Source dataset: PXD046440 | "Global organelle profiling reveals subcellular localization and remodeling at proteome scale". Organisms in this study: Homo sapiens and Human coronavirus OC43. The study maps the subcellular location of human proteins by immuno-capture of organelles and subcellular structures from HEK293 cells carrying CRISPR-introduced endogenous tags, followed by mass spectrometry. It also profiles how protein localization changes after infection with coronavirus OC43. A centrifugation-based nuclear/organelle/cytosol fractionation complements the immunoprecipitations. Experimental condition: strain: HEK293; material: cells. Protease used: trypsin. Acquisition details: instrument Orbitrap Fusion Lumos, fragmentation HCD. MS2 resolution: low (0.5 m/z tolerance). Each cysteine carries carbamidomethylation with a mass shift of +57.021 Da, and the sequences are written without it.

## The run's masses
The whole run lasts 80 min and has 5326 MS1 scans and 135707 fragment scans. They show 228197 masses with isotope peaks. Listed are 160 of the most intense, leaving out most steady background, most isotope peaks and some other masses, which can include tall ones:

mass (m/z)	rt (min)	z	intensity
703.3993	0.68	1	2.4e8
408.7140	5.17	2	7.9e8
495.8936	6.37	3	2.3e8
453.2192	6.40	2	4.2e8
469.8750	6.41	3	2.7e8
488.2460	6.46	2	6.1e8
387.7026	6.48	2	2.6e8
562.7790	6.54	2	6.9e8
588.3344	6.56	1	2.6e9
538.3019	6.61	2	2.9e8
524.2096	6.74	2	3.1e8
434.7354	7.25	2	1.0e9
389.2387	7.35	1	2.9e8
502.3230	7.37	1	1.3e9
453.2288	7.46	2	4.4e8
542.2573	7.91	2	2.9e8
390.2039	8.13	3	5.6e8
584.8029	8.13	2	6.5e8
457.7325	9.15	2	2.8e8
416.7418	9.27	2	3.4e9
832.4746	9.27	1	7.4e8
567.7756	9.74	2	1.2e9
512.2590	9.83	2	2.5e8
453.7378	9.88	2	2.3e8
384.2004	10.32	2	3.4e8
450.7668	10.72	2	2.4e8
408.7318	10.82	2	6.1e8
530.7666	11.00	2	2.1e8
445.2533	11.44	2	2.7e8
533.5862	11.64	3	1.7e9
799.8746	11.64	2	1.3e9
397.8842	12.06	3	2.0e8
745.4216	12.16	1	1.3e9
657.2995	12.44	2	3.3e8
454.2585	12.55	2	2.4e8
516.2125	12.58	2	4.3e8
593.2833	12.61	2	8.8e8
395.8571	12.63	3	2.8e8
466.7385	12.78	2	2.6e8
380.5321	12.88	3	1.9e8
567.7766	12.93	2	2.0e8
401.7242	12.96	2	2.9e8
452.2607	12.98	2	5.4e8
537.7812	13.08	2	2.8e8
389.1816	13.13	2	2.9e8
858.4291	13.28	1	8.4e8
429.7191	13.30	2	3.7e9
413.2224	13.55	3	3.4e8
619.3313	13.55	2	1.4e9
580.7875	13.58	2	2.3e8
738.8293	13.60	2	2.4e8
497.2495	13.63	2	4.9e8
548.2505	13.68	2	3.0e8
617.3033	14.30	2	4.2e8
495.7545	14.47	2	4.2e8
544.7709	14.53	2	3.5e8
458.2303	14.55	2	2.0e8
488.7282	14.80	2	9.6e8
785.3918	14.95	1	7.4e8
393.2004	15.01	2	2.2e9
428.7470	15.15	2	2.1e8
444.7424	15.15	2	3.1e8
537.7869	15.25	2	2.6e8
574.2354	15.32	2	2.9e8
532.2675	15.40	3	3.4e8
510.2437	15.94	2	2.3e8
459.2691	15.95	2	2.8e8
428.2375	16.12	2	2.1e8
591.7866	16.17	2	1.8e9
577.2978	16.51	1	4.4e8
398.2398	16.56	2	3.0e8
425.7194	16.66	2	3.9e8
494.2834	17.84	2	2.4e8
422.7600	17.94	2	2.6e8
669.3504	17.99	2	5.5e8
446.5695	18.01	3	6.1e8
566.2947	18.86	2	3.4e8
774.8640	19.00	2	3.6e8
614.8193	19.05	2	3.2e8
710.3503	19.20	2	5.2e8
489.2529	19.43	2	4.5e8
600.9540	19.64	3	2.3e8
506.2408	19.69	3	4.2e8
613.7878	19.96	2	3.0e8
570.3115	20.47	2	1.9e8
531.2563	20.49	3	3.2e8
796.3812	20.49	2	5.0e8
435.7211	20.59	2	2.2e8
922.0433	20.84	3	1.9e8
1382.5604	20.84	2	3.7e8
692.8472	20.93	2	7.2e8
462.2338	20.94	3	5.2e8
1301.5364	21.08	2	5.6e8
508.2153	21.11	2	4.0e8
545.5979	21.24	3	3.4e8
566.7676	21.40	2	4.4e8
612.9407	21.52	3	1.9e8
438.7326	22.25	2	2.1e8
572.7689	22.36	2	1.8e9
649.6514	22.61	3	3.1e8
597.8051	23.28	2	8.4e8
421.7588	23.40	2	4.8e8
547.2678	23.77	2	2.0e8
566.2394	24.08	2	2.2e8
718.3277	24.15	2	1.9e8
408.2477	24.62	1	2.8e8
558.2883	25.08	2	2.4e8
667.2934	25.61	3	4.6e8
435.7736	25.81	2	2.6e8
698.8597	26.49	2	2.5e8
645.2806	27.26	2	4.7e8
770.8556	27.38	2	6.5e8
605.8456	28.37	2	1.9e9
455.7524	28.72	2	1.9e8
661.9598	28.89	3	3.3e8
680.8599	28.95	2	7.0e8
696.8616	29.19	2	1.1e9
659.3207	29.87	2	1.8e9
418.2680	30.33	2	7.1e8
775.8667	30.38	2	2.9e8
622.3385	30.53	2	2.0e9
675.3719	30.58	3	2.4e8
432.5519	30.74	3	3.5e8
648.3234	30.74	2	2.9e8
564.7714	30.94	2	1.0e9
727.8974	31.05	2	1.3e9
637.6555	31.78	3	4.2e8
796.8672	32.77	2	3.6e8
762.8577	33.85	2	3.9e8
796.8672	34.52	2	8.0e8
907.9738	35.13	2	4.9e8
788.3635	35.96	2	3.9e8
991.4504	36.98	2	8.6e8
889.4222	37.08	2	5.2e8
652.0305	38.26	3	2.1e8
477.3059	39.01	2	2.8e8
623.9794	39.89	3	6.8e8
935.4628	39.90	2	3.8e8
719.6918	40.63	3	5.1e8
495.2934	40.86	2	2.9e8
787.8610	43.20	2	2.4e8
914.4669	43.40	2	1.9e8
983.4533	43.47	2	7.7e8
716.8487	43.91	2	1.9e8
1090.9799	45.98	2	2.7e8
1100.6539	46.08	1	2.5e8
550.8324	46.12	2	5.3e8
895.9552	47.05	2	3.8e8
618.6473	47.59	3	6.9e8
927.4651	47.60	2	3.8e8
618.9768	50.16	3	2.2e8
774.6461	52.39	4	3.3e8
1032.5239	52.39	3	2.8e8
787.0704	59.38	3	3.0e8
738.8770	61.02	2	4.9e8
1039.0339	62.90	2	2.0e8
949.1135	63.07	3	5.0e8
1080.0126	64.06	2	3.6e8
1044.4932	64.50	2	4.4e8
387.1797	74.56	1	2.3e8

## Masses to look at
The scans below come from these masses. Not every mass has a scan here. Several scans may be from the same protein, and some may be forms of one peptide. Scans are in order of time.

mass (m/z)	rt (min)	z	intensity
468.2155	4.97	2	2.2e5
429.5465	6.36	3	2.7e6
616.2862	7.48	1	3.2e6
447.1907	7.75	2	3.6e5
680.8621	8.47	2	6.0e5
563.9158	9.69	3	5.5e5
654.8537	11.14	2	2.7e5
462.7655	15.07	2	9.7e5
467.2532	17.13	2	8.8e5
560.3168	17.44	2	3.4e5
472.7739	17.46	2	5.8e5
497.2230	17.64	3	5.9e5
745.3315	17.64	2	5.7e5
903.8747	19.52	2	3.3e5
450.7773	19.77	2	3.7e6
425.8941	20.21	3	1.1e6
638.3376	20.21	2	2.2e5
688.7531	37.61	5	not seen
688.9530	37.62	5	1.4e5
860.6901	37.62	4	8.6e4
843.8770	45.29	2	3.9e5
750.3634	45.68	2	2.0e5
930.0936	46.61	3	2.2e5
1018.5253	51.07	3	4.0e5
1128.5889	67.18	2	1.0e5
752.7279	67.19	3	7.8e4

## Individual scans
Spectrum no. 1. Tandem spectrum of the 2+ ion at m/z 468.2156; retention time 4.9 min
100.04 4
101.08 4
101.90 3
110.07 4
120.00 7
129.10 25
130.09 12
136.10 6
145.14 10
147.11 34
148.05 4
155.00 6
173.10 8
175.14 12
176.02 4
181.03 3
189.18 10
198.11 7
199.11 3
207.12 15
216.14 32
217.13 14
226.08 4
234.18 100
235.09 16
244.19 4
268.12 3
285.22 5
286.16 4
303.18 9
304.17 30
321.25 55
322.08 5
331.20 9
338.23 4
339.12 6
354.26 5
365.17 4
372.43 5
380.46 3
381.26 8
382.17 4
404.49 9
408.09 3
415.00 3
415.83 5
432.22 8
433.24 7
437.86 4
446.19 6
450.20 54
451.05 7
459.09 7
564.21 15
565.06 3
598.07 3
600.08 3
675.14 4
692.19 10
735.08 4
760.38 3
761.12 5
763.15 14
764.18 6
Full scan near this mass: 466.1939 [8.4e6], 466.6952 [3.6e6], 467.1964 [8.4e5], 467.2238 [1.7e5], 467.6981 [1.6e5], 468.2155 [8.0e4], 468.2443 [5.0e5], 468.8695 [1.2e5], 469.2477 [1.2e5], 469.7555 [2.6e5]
Fragment ions: y(1) = 175.14, y(2) = 304.17, y(3) = 433.24, y(4) = 564.21, y(5) = 692.19, b(2) = 173.10, b(3) = 244.19, b(2)-H2O = 155.00, b(3)-H2O = 226.08, b(4)-H2O = 354.26, a(2) = 145.14, a(3) = 216.14, y(4) 13C = 565.06
Hits:
1. ATAQMEER | 0.99
Source protein: Microtubule-associated serine/threonine-protein kinase 2 (MAST2, Q6P0Q8) (or a close relative)

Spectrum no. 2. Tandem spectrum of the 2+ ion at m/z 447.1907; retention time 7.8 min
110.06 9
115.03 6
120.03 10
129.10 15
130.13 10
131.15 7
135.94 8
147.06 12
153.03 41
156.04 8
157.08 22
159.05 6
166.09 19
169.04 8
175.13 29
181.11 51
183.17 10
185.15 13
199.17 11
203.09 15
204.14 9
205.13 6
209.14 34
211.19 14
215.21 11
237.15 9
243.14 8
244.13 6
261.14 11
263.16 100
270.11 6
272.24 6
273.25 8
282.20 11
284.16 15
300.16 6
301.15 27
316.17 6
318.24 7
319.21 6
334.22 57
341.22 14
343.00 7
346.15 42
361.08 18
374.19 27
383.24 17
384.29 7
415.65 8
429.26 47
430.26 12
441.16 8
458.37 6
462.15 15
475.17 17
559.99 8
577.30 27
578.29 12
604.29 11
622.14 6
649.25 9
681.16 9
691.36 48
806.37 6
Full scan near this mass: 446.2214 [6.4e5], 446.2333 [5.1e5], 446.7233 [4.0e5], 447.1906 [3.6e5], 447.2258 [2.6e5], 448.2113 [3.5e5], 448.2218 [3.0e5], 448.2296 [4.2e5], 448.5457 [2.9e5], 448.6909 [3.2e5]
Fragment ions: y(2) = 361.08, y(3) = 475.17, y(4) = 604.29, y(5) = 691.36, y(5)^2+ = 346.15, y(6) = 806.37, b(2) = 203.09, y(1)-H2O = 157.08, b(2)-H2O = 185.15, b(3)-H2O = 272.24, y(1) or a(2) = 175.13, Imm-W = 159.05
Hits:
1. SDSENWR | 0.99
Source protein: GRB10-interacting GYF protein 1 (GIGYF1, O75420)

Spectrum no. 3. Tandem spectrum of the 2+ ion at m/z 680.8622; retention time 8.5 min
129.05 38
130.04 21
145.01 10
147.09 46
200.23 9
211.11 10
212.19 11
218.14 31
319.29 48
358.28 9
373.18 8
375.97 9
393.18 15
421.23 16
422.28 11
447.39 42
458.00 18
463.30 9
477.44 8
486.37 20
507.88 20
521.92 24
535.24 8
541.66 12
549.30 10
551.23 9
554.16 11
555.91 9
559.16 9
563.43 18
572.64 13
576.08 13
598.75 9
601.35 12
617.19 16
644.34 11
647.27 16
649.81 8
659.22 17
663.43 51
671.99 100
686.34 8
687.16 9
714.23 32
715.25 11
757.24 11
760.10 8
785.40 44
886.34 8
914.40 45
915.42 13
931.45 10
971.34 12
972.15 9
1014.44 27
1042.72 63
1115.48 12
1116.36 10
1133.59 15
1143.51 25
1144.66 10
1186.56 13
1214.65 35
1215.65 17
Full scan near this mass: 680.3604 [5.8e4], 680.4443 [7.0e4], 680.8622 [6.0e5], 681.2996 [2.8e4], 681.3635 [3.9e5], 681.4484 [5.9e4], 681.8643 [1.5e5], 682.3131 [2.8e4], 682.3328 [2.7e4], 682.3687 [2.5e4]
Fragment ions: y(1) = 147.09, y(2) = 218.14, y(3) = 319.29, y(5) = 447.39, y(6) = 576.08, y(7) = 647.27, y(8) = 760.10, y(12) = 1133.59, b(6) = 601.35, b(7) = 714.23, b(8) = 785.40, b(9) = 914.40, b(10) = 971.34, b(11) = 1042.72, b(11)^2+ = 521.92, b(12) = 1143.51, b(13) = 1214.65, y(1)-H2O = 129.05, y(4)-NH3 = 373.18, y(6)-NH3 = 559.16, b(2)-NH3 = 211.11, a(4) = 358.28, a(2) or y(2)-H2O = 200.23, y(12)-H2O or a(12) = 1115.48, parent-H2O^2+ = 671.99, b(7) 13C = 715.25, b(9) 13C = 915.42, b(10) 13C = 972.15, b(12) 13C = 1144.66, b(13) 13C = 1215.65
Hits:
1. GR[Methyl]GTSQLAEGATAK | 0.85
2. other | 0.15
Source protein: Microtubule-associated serine/threonine-protein kinase 2 (MAST2, Q6P0Q8)

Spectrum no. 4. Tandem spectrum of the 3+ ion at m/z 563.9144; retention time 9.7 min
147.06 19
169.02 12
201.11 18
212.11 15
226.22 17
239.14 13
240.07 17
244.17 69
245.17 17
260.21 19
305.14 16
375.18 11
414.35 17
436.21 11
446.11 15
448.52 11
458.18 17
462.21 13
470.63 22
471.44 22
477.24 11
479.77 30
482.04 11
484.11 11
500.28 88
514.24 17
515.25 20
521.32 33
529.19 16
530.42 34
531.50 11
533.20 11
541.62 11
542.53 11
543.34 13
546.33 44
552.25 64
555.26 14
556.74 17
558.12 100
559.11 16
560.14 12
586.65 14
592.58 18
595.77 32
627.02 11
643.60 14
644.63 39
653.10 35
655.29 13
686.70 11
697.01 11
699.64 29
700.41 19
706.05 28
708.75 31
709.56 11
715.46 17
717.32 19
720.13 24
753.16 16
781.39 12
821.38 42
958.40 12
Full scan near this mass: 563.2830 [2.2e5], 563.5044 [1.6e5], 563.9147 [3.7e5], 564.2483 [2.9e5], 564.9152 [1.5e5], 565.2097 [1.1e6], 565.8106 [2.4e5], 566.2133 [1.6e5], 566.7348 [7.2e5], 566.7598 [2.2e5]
Fragment ions: y(1) = 147.06, y(2) = 244.17, y(8) = 821.38, y(9) = 958.40, y(9)^2+ = 479.77, y(10)^2+ = 530.42, y(11)^2+ = 595.77, y(12)^2+ = 653.10, y(13)^2+ = 717.32, y(14)^2+ = 753.16, y(15)^2+ = 781.39, b(5) = 500.28, b(12)^2+ = 644.63, b(2)-NH3 = 169.02, b(3)-H2O = 239.14, b(3)-NH3 = 240.07, b(10)-H2O^2+ = 556.74, y(15)^3+ or y(10)-H2O^2+ = 521.32, parent-H2O^3+ = 558.12
Hits:
1. QGAENMTHTCASGTPK | 0.99
Source protein: Serine/threonine-protein kinase N3 (PKN3, Q6P5Z2)

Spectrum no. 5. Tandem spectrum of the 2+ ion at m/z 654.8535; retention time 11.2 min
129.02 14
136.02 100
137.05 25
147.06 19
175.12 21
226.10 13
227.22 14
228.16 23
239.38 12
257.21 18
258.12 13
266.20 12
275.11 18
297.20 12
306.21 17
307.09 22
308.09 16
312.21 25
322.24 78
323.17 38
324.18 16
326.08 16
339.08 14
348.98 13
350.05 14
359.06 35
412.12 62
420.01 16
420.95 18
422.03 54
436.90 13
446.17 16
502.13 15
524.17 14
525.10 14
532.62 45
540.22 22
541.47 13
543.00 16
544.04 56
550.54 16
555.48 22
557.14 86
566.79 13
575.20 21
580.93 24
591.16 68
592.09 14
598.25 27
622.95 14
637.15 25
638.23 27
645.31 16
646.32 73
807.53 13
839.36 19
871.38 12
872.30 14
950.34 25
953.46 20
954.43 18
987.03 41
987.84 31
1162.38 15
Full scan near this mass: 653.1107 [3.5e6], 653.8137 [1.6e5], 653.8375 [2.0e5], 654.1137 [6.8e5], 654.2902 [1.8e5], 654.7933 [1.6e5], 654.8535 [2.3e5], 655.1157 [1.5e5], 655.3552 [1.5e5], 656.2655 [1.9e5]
Fragment ions: y(1) = 147.06, y(2) = 275.11, y(3) = 412.12, y(4) = 525.10, y(5) = 638.23, y(7) = 839.36, y(8) = 953.46, y(9)^2+ = 541.47, y(10)^2+ = 598.25, b(2) = 228.16, b(5) = 557.14, b(10) = 1162.38, y(1)-H2O = 129.02, b(3)-NH3 = 339.08, b(5)-NH3 = 540.22
Hits:
1. LNQNSNLIHQK | 0.99
Source protein: Cytoplasmic dynein 2 heavy chain 1 (DYNC2H1, Q8NCM8)

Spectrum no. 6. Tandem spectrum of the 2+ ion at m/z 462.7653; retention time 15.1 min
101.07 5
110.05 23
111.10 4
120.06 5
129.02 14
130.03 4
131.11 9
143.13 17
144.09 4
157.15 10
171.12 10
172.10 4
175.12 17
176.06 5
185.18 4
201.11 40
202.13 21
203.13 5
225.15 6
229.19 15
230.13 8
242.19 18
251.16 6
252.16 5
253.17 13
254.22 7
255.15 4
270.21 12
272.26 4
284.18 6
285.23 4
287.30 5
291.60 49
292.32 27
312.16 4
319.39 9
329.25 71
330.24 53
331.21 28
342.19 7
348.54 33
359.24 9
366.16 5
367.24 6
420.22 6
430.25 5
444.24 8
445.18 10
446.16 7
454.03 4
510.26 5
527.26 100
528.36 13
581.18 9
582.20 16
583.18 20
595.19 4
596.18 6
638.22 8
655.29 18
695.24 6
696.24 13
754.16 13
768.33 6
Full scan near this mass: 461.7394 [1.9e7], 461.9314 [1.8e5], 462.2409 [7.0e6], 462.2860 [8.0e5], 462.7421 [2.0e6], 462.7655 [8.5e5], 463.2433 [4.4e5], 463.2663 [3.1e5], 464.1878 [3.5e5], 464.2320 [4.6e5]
Fragment ions: y(1) = 175.12, y(3) = 359.24, y(4) = 430.25, y(5) = 527.26, y(6) = 655.29, y(7) = 768.33, b(2) = 157.15, b(3) = 270.21, y(3)-NH3 = 342.19, y(5)-NH3 = 510.26, y(6)-NH3 = 638.22, a(2) = 129.02, a(3) = 242.19, y(5) 13C = 528.36
Hits:
1. GVLQPAPSR | 0.98
Source protein: Microtubule-associated serine/threonine-protein kinase 2 (MAST2, Q6P0Q8)

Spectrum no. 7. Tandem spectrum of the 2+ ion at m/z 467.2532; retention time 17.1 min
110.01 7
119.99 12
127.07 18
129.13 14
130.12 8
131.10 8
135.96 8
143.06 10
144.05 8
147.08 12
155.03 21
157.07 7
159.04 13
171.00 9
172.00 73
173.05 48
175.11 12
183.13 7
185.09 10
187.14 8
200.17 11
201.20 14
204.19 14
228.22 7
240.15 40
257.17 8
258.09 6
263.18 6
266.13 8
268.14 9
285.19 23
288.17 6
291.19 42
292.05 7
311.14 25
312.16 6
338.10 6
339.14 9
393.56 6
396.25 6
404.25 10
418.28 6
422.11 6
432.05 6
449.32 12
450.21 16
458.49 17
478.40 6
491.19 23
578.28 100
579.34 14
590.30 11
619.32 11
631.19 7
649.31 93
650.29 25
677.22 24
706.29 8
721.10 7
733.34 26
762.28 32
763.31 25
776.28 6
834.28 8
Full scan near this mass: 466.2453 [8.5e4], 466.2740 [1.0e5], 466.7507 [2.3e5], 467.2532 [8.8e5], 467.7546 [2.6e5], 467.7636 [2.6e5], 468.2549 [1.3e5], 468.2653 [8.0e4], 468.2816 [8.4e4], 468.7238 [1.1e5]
Fragment ions: y(1) = 147.08, y(2) = 204.19, y(3) = 291.19, y(4) = 404.25, y(5) = 491.19, y(6) = 578.28, y(7) = 649.31, y(8) = 762.28, b(2) = 172.00, b(3) = 285.19, y(1)-H2O = 129.13, y(2)-NH3 = 187.14, y(7)-H2O = 631.19, b(2)-NH3 = 155.03, b(3)-NH3 = 268.14, b(4)-H2O = 338.10, b(4)-NH3 = 339.14, a(3) = 257.17, parent-H2O^2+ = 458.49, y(6) 13C = 579.34, y(7) 13C = 650.29
Hits:
1. GNLASSLSGK | 0.99
Source protein: Microtubule-associated serine/threonine-protein kinase 2 (MAST2, Q6P0Q8)

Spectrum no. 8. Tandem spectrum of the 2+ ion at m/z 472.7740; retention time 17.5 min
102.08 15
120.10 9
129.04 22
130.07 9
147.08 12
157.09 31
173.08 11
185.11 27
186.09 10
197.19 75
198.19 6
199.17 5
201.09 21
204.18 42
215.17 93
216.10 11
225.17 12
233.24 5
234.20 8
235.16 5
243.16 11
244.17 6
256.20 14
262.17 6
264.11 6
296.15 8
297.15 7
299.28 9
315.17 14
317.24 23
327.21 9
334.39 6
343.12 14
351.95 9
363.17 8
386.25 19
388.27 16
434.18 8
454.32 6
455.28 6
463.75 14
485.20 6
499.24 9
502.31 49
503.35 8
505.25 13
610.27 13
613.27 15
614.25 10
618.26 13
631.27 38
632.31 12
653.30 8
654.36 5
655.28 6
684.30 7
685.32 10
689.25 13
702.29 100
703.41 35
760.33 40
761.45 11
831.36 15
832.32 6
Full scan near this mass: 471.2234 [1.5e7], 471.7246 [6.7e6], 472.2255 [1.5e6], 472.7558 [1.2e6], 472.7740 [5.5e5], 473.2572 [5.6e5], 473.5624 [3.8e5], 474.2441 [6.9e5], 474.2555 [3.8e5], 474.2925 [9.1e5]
Fragment ions: y(1) = 147.08, y(3) = 363.17, y(4) = 434.18, y(5) = 505.25, y(6) = 618.26, y(7) = 689.25, y(8) = 760.33, y(9) = 831.36, b(2) = 185.11, b(3) = 256.20, b(4) = 327.21, y(1)-H2O = 129.04, a(2) = 157.09, parent-H2O^2+ = 463.75, y(8) 13C = 761.45, y(9) 13C = 832.32
Hits:
1. LAAALAASEK | 0.98
Source protein: Microtubule-associated serine/threonine-protein kinase 2 (MAST2, Q6P0Q8)

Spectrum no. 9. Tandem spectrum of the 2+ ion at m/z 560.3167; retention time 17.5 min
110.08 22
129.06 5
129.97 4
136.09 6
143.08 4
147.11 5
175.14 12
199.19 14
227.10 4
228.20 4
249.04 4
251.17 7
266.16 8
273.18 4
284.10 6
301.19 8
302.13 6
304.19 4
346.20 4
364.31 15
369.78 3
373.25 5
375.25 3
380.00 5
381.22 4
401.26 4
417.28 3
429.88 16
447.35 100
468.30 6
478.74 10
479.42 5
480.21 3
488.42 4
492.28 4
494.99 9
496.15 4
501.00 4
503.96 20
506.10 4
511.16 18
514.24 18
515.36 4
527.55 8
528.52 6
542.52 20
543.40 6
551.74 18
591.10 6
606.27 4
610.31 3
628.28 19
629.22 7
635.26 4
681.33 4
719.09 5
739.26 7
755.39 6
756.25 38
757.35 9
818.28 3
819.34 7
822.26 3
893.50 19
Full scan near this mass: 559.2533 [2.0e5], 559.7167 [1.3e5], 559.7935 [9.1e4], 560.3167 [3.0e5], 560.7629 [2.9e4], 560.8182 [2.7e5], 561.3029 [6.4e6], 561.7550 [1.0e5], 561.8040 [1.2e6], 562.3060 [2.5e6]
Fragment ions: y(1) = 175.14, y(2) = 304.19, y(3) = 417.28, y(4) = 514.24, y(5) = 628.28, y(6) = 756.25, y(7) = 893.50, y(7)^2+ = 447.35, y(8)^2+ = 503.96, b(2) = 227.10, b(3) = 364.31, b(4) = 492.28, b(5) = 606.27, y(5)-H2O = 610.31, y(8)-H2O^2+ = 494.99, b(3)-H2O = 346.20, a(2) = 199.19, Imm-H = 110.08, y(4) 13C = 515.36, y(5) 13C = 629.22, y(6) 13C = 757.35
Hits:
1. LLHQNPLER | 0.99
Source protein: Microtubule-associated serine/threonine-protein kinase 2 (MAST2, Q6P0Q8)

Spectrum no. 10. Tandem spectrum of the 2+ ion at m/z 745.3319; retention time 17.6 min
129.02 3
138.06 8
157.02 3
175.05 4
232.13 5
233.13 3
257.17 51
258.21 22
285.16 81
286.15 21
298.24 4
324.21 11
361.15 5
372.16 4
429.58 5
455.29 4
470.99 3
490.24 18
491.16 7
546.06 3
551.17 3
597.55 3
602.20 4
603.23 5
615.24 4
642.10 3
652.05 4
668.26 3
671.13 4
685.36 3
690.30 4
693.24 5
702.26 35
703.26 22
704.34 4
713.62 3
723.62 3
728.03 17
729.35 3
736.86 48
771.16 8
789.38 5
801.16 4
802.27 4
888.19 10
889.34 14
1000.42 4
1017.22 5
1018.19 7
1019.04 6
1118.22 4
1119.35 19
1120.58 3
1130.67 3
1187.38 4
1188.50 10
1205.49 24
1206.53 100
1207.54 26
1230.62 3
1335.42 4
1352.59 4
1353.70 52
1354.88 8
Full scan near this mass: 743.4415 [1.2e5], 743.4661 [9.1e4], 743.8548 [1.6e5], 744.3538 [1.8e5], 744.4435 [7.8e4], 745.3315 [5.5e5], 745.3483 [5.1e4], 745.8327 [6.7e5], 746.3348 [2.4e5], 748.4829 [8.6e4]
Fragment ions: y(1) = 175.05, y(2) = 232.13, y(3) = 361.15, y(4) = 490.24, y(6) = 702.26, y(8) = 888.19, y(11) = 1205.49, y(11)^2+ = 603.23, y(12) = 1352.59, b(2) = 285.16, b(3) = 372.16, b(5) = 602.20, y(1)-H2O = 157.02, y(6)-NH3 = 685.36, y(11)-NH3 = 1188.50, b(4)-H2O = 455.29, a(2) = 257.17, y(4) 13C = 491.16
Hits:
1. HFSTESVPDEEGR | 0.99
Source protein: Microtubule-associated serine/threonine-protein kinase 2 (MAST2, Q6P0Q8)

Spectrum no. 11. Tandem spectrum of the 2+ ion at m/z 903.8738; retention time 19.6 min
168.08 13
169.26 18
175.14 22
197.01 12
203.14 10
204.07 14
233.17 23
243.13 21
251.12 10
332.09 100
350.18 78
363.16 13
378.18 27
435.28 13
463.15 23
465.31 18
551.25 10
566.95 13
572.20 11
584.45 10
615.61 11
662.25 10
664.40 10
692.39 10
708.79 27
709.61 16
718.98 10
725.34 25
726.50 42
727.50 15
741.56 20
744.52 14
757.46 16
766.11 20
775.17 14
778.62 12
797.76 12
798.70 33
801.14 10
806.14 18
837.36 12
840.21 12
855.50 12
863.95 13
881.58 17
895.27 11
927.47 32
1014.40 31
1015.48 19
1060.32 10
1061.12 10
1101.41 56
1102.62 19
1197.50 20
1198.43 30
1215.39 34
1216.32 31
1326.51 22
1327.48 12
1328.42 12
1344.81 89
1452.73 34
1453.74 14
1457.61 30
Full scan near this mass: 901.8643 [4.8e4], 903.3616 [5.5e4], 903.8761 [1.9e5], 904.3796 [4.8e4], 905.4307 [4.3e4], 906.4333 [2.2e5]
Fragment ions: y(4) = 378.18, y(5) = 465.31, y(7) = 726.50, y(8) = 840.21, y(9) = 927.47, y(10) = 1014.40, y(11) = 1101.41, y(11)^2+ = 551.25, y(12) = 1215.39, y(13) = 1344.81, y(14) = 1457.61, b(2) = 203.14, b(3) = 350.18, b(4) = 463.15, y(12)-H2O = 1197.50, y(12)-NH3 = 1198.43, y(13)-H2O = 1326.51, b(3)-H2O = 332.09, b(7)-H2O = 775.17, a(2) = 175.14, a(4) = 435.28, y(7) 13C = 727.50, y(10) 13C = 1015.48, y(12) 13C = 1216.32, y(13)-H2O 13C = 1327.48
Hits:
1. DSFIENSSSNCTSGSSK | 0.99
Source protein: Ataxin-2 (ATXN2, Q99700)

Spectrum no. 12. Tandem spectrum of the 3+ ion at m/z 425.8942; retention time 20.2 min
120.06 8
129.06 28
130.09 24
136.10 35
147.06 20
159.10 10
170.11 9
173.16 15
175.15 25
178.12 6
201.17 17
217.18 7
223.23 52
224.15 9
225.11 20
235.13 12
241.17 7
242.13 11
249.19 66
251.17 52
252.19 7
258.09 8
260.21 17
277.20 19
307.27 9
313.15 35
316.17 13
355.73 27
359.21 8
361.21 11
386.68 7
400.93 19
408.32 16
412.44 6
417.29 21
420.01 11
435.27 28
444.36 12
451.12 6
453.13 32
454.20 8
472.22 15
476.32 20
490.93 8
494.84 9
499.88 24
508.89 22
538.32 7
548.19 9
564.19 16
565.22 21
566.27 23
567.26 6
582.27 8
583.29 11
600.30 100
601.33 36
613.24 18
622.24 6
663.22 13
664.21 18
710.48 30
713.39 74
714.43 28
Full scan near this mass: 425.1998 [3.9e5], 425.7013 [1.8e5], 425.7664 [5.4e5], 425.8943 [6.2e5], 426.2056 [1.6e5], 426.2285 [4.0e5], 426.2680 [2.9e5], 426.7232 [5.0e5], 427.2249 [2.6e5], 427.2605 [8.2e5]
Fragment ions: y(1) = 147.06, y(2) = 260.21, y(4) = 476.32, y(5) = 613.24, y(5)^2+ = 307.27, y(6)^2+ = 355.73, y(7)^2+ = 412.44, b(2) = 225.11, b(4) = 453.13, b(5) = 566.27, b(7)^2+ = 400.93, b(8)^2+ = 444.36, b(9)^2+ = 508.89, b(10)^2+ = 565.22, y(1)-H2O = 129.06, b(9)-H2O^2+ = 499.88, b(8)-H2O^2+ or b(4)-H2O = 435.27, parent-H2O^3+ = 420.01, b(4) 13C = 454.20, b(5) 13C = 567.26
Hits:
1. HSLDLPHSELK | 0.99
Source protein: Microtubule-associated serine/threonine-protein kinase 2 (MAST2, Q6P0Q8)

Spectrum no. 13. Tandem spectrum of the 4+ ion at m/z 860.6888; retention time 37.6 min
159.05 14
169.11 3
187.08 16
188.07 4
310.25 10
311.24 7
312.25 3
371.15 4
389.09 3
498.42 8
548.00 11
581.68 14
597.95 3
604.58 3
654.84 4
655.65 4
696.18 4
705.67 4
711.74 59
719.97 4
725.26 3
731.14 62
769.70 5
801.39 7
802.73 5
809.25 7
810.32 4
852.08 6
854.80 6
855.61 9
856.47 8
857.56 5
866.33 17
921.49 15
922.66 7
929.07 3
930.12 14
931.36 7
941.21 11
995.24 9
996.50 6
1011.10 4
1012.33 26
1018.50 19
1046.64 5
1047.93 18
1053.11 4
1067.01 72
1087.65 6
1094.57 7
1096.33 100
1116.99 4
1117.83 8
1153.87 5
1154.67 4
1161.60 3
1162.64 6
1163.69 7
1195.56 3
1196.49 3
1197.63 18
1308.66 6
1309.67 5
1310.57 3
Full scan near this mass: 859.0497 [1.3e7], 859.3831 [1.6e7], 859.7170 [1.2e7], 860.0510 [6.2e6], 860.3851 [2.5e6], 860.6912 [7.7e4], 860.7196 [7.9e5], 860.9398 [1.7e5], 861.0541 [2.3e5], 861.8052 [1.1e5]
Fragment ions: y(7) = 801.39, y(21)^2+ = 1067.01, y(22)^2+ = 1116.99, b(7) = 809.25, b(8)^2+ = 498.42, b(9) = 1094.57, b(9)^2+ = 548.00, b(10)^2+ = 604.58, b(11) = 1308.66, b(11)^2+ = 654.84, y(8)-NH3 = 921.49, y(21)^3+ or y(13)^2+ = 711.74, Imm-W = 159.05, b(7) 13C = 810.32, y(8)-NH3 13C = 922.66, b(11) 13C = 1309.67
Hits:
1. RQPQEGIWVLTPPSGEGVSGPVTEHSGEQRPK | 0.90
Source protein: Microtubule-associated serine/threonine-protein kinase 2 (MAST2, Q6P0Q8)

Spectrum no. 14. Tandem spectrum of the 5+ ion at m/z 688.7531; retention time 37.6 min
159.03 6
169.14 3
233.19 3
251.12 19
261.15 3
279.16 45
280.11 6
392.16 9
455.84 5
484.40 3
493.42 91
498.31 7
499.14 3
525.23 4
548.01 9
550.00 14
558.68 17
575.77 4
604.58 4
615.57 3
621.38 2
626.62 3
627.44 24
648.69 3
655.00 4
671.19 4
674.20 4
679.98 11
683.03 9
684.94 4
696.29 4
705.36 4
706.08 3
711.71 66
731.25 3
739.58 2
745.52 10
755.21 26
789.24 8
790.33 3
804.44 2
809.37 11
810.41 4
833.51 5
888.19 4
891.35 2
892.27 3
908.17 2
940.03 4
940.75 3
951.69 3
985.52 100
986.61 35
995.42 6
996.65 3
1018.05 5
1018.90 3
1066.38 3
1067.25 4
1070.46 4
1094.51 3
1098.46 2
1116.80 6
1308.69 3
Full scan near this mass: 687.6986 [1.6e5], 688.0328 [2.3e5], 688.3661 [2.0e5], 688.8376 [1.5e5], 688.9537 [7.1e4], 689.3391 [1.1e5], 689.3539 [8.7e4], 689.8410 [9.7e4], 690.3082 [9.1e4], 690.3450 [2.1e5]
The same neutral mass as scan 13, in a different charge state and at about the same time. The peaks in common include scan 13's b(7), b(8)^2+, b(9), b(9)^2+, b(11) and b(11)^2+.
Fragment ions: y(12)^2+ = 683.03, y(14)^2+ = 755.21, y(15)^2+ = 804.44, y(20)^2+ = 1018.05, y(22)^3+ = 745.52, b(7) = 809.37, b(8) = 995.42, b(8)^2+ = 498.31, b(9) = 1094.51, b(9)^2+ = 548.01, b(11) = 1308.69, b(11)^2+ = 655.00, b(5)-H2O = 621.38, y(16)-H2O^3+ or y(16)-NH3^3+ = 550.00, y(21)^3+ or y(13)^2+ = 711.71, Imm-W = 159.03, b(7) 13C = 810.41
Hits:
1. RQPQEGIWVLTPPSGEGVSGPVTEHSGEQRPK | 0.90
Source protein: Microtubule-associated serine/threonine-protein kinase 2 (MAST2, Q6P0Q8)

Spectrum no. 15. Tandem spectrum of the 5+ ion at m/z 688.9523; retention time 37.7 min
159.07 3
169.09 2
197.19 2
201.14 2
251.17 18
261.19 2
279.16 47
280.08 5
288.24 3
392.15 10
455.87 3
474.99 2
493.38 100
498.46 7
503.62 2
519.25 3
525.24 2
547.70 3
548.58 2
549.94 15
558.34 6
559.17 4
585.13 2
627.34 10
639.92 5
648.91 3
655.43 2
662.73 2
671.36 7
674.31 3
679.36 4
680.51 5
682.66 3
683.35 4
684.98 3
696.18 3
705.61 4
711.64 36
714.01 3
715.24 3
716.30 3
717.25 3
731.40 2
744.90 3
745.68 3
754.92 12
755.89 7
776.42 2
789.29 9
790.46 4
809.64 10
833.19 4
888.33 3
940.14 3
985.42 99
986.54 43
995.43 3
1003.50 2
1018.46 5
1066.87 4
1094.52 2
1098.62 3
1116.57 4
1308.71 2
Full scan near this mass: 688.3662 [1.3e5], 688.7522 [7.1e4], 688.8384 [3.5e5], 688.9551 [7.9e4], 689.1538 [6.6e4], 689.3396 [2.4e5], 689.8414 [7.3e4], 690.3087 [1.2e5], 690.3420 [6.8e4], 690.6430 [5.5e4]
Fragment ions: y(14)^2+ = 754.92, y(16)^2+ = 833.19, b(7) = 809.64, b(8) = 995.43, b(8)^2+ = 498.46, b(9) = 1094.52, b(11) = 1308.71, b(4)-NH3 = 493.38, y(21)^3+ or y(13)^2+ = 711.64, Imm-W = 159.07
Hits:
1. RQPQEGIWVLTPPSGEGVSGPVTEHSGEQRPK at M+1 | 0.85
2. other | 0.15
Source protein: Microtubule-associated serine/threonine-protein kinase 2 (MAST2, Q6P0Q8)

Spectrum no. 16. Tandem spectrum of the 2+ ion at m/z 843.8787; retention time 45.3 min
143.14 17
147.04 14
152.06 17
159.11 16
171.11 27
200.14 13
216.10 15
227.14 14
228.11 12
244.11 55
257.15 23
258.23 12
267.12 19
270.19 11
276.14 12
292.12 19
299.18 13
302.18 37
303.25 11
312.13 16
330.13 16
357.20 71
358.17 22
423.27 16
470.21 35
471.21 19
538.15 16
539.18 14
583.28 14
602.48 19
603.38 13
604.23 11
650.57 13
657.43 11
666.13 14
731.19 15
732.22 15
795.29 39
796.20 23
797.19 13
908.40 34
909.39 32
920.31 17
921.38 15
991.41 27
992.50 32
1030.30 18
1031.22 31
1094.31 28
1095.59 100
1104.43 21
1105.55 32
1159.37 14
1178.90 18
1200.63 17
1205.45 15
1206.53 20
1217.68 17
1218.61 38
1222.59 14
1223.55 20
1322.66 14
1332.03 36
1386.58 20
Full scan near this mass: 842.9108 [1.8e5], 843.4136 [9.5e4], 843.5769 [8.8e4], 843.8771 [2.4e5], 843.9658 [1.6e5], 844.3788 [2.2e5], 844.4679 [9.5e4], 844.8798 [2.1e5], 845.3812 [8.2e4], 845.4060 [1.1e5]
Fragment ions: y(1) = 147.04, y(2) = 276.14, y(3) = 423.27, y(4) = 538.15, y(5) = 666.13, y(6) = 795.29, y(7) = 908.40, y(9) = 1222.59, b(2) = 171.11, b(3) = 302.18, a(2) = 143.14, Imm-W = 159.11, y(6) 13C = 796.20
Hits:
1. GLMYQWIEQDM[Oxidation]EK | 0.99
Source protein: 5'-nucleotidase domain-containing protein 2 (NT5DC2, Q9H857)

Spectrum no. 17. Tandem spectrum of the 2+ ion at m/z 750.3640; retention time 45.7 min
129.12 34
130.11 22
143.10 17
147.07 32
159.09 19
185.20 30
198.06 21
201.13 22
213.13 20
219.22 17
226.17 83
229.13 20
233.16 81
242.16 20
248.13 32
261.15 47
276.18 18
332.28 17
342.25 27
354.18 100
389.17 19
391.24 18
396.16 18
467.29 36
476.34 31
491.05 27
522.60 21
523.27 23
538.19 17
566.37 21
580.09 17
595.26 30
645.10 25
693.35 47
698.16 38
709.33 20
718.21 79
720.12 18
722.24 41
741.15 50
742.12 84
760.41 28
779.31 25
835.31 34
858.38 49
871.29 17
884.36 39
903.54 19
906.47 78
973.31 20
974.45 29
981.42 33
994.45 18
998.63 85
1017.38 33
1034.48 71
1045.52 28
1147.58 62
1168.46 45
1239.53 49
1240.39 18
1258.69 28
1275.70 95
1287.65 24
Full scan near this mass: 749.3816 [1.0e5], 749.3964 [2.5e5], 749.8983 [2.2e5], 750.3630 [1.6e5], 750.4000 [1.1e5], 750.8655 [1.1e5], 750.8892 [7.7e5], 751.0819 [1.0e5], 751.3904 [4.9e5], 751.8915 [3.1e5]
Fragment ions: y(1) = 147.07, y(2) = 276.18, y(3) = 391.24, y(4) = 538.19, y(5) = 698.16, y(7) = 884.36, y(10) = 1168.46, y(11) = 1239.53, b(2) = 261.15, b(3) = 332.28, b(4) = 389.17, y(1)-H2O = 129.12, y(6)-H2O = 779.31, a(2) = 233.16, parent-H2O^2+ = 741.15, y(11) 13C = 1240.39
Hits:
1. LFAGINSVCFDEK | 0.99
Source protein: Cytoplasmic dynein 2 heavy chain 1 (DYNC2H1, Q8NCM8)

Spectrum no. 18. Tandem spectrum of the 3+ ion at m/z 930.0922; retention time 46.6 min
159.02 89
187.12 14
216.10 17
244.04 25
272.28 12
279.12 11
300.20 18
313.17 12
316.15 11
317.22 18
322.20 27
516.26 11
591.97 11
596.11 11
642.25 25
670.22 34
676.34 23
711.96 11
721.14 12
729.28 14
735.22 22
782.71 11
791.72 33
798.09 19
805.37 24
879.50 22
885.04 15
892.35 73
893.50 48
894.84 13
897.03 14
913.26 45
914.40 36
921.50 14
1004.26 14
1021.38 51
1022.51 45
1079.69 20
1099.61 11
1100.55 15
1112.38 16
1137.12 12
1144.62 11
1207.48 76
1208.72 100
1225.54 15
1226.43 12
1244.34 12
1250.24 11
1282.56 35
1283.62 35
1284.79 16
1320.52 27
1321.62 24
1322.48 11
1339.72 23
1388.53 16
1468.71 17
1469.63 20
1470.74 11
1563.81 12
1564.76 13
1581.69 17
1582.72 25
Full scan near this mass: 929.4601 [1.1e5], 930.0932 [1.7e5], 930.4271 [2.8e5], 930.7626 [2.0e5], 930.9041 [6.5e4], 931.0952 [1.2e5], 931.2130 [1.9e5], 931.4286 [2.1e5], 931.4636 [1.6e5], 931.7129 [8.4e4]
Fragment ions: y(3) = 317.22, y(5) = 516.26, y(6) = 676.34, y(7) = 805.37, y(8) = 892.35, y(9) = 1021.38, y(10) = 1207.48, y(11) = 1320.52, b(3) = 322.20, b(8) = 913.26, b(11) = 1225.54, b(12) = 1282.56, b(12)^2+ = 642.25, b(13) = 1468.71, b(13)^2+ = 735.22, b(14) = 1581.69, b(14)^2+ = 791.72, b(19)^2+ = 1137.12, y(3)-NH3 = 300.20, Imm-W = 159.02, y(8) 13C = 893.50, b(11) 13C = 1226.43, b(12) 13C = 1283.62, b(13) 13C = 1469.63
Hits:
1. LAHPSYEDPSQGWLWESECAQAVK | 0.99
Source protein: Microtubule-associated serine/threonine-protein kinase 2 (MAST2, Q6P0Q8)

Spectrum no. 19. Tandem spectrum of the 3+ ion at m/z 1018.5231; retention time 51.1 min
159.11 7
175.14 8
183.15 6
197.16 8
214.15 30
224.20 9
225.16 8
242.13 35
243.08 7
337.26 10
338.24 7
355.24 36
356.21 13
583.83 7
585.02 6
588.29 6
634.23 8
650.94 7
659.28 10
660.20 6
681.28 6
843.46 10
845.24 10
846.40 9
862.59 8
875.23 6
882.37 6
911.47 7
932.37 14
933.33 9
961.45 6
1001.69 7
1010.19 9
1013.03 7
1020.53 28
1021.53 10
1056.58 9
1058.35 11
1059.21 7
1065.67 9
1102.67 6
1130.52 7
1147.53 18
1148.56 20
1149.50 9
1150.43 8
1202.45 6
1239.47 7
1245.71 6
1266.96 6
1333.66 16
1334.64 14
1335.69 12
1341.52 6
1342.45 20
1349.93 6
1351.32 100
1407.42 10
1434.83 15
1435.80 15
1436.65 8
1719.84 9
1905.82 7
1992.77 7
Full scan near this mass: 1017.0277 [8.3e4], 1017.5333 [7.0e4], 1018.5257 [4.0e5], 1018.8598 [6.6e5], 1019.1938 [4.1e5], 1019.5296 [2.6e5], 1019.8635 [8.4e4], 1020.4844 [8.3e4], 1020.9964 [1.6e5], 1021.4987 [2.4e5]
Fragment ions: y(1) = 175.14, y(5) = 588.29, y(6) = 659.28, y(8) = 845.24, y(9) = 932.37, y(11) = 1147.53, y(12) = 1333.66, y(13) = 1434.83, b(2) = 242.13, b(3) = 355.24, y(11)-NH3 = 1130.52, b(2)-H2O = 224.20, b(3)-H2O = 337.26, a(2) = 214.15, Imm-W = 159.11, y(9) 13C = 933.33, y(12) 13C = 1334.64, y(13) 13C = 1435.80
Hits:
1. QLLPLSSSVHSSVGQVTWQSSGEASNLVR | 0.90
Source protein: Microtubule-associated serine/threonine-protein kinase 2 (MAST2, Q6P0Q8)

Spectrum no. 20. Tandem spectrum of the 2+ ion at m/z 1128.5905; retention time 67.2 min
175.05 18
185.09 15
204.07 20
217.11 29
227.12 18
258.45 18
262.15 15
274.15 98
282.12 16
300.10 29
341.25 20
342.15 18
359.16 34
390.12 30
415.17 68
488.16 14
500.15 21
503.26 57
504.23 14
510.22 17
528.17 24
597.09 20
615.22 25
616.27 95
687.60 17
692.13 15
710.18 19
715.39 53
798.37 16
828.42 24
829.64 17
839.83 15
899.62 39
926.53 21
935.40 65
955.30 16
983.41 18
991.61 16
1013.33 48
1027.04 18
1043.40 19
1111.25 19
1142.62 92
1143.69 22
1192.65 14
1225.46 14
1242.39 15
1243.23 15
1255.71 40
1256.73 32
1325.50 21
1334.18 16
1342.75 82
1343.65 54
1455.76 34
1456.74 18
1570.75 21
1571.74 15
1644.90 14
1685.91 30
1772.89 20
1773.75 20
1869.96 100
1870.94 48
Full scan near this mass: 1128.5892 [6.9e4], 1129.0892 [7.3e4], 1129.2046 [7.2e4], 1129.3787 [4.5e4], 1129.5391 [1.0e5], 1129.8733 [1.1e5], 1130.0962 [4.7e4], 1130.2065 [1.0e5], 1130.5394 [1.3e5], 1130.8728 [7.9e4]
Fragment ions: y(1) = 175.05, y(2) = 262.15, y(3) = 390.12, y(4) = 503.26, y(5) = 616.27, y(6) = 715.39, y(7) = 828.42, y(8) = 899.62, y(9) = 1013.33, y(10) = 1142.62, y(11) = 1255.71, y(12) = 1342.75, y(13) = 1455.76, y(14) = 1570.75, y(15) = 1685.91, y(16) = 1772.89, y(17) = 1869.96, y(17)^2+ = 935.40, b(2) = 217.11, b(3) = 274.15, y(17)-H2O^2+ = 926.53, b(10)-H2O = 983.41, b(12)-H2O = 1225.46, a(4) = 359.16, y(4) 13C = 504.23, y(10) 13C = 1143.69, y(11) 13C = 1256.73, y(12) 13C = 1343.65, y(13) 13C = 1456.74, y(14) 13C = 1571.74, y(16) 13C = 1773.75, y(17) 13C = 1870.94
Hits:
1. SEGLPSDDLSIENALVILQSR | 0.99
Source protein: Cytoplasmic dynein 2 heavy chain 1 (DYNC2H1, Q8NCM8)

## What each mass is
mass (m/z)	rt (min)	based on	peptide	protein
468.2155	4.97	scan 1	ATAQMEER	MAST2 (or a close relative)
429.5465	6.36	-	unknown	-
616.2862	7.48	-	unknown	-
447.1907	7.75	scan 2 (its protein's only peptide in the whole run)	SDSENWR	GIGYF1 (rests on one peptide)
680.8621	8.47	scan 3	GR[Methyl]GTSQLAEGATAK	MAST2
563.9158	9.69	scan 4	QGAENMTHTCASGTPK	PKN3
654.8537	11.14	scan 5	LNQNSNLIHQK	DYNC2H1
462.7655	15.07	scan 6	GVLQPAPSR	MAST2
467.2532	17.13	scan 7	GNLASSLSGK	MAST2
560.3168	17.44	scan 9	LLHQNPLER	MAST2
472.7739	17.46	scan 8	LAAALAASEK	MAST2
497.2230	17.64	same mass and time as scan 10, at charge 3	HFSTESVPDEEGR	MAST2
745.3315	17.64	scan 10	HFSTESVPDEEGR	MAST2
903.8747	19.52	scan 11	DSFIENSSSNCTSGSSK	ATXN2
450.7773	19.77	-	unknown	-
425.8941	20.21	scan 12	HSLDLPHSELK	MAST2
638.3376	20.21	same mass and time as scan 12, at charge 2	HSLDLPHSELK	MAST2
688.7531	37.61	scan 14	RQPQEGIWVLTPPSGEGVSGPVTEHSGEQRPK	MAST2
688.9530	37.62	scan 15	RQPQEGIWVLTPPSGEGVSGPVTEHSGEQRPK at M+1	MAST2
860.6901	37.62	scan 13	RQPQEGIWVLTPPSGEGVSGPVTEHSGEQRPK	MAST2
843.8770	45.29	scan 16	GLMYQWIEQDM[Oxidation]EK	NT5DC2
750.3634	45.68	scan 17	LFAGINSVCFDEK	DYNC2H1
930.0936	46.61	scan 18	LAHPSYEDPSQGWLWESECAQAVK	MAST2
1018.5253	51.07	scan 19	QLLPLSSSVHSSVGQVTWQSSGEASNLVR	MAST2
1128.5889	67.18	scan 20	SEGLPSDDLSIENALVILQSR	DYNC2H1
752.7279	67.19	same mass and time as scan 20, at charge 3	SEGLPSDDLSIENALVILQSR	DYNC2H1

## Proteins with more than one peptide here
- Scans 1, 3, 6, 7, 8, 9, 10, 12, 13, 14, 15, 18 and 19: 11 peptides of Microtubule-associated serine/threonine-protein kinase 2 (MAST2, Q6P0Q8). These scans cover residues 101-139, 276-288, 327-334, 762-770, 952-983, 1003-1016, 1411-1420, 1428-1438, 1468-1476 and 1713-1736 of its 1798 residues. 1 of the peptides could also come from a close relative.
- Scans 5, 17 and 20: 3 peptides of Cytoplasmic dynein 2 heavy chain 1 (DYNC2H1, Q8NCM8). These scans cover residues 1457-1469, 3255-3275 and 4050-4060 of its 4307 residues.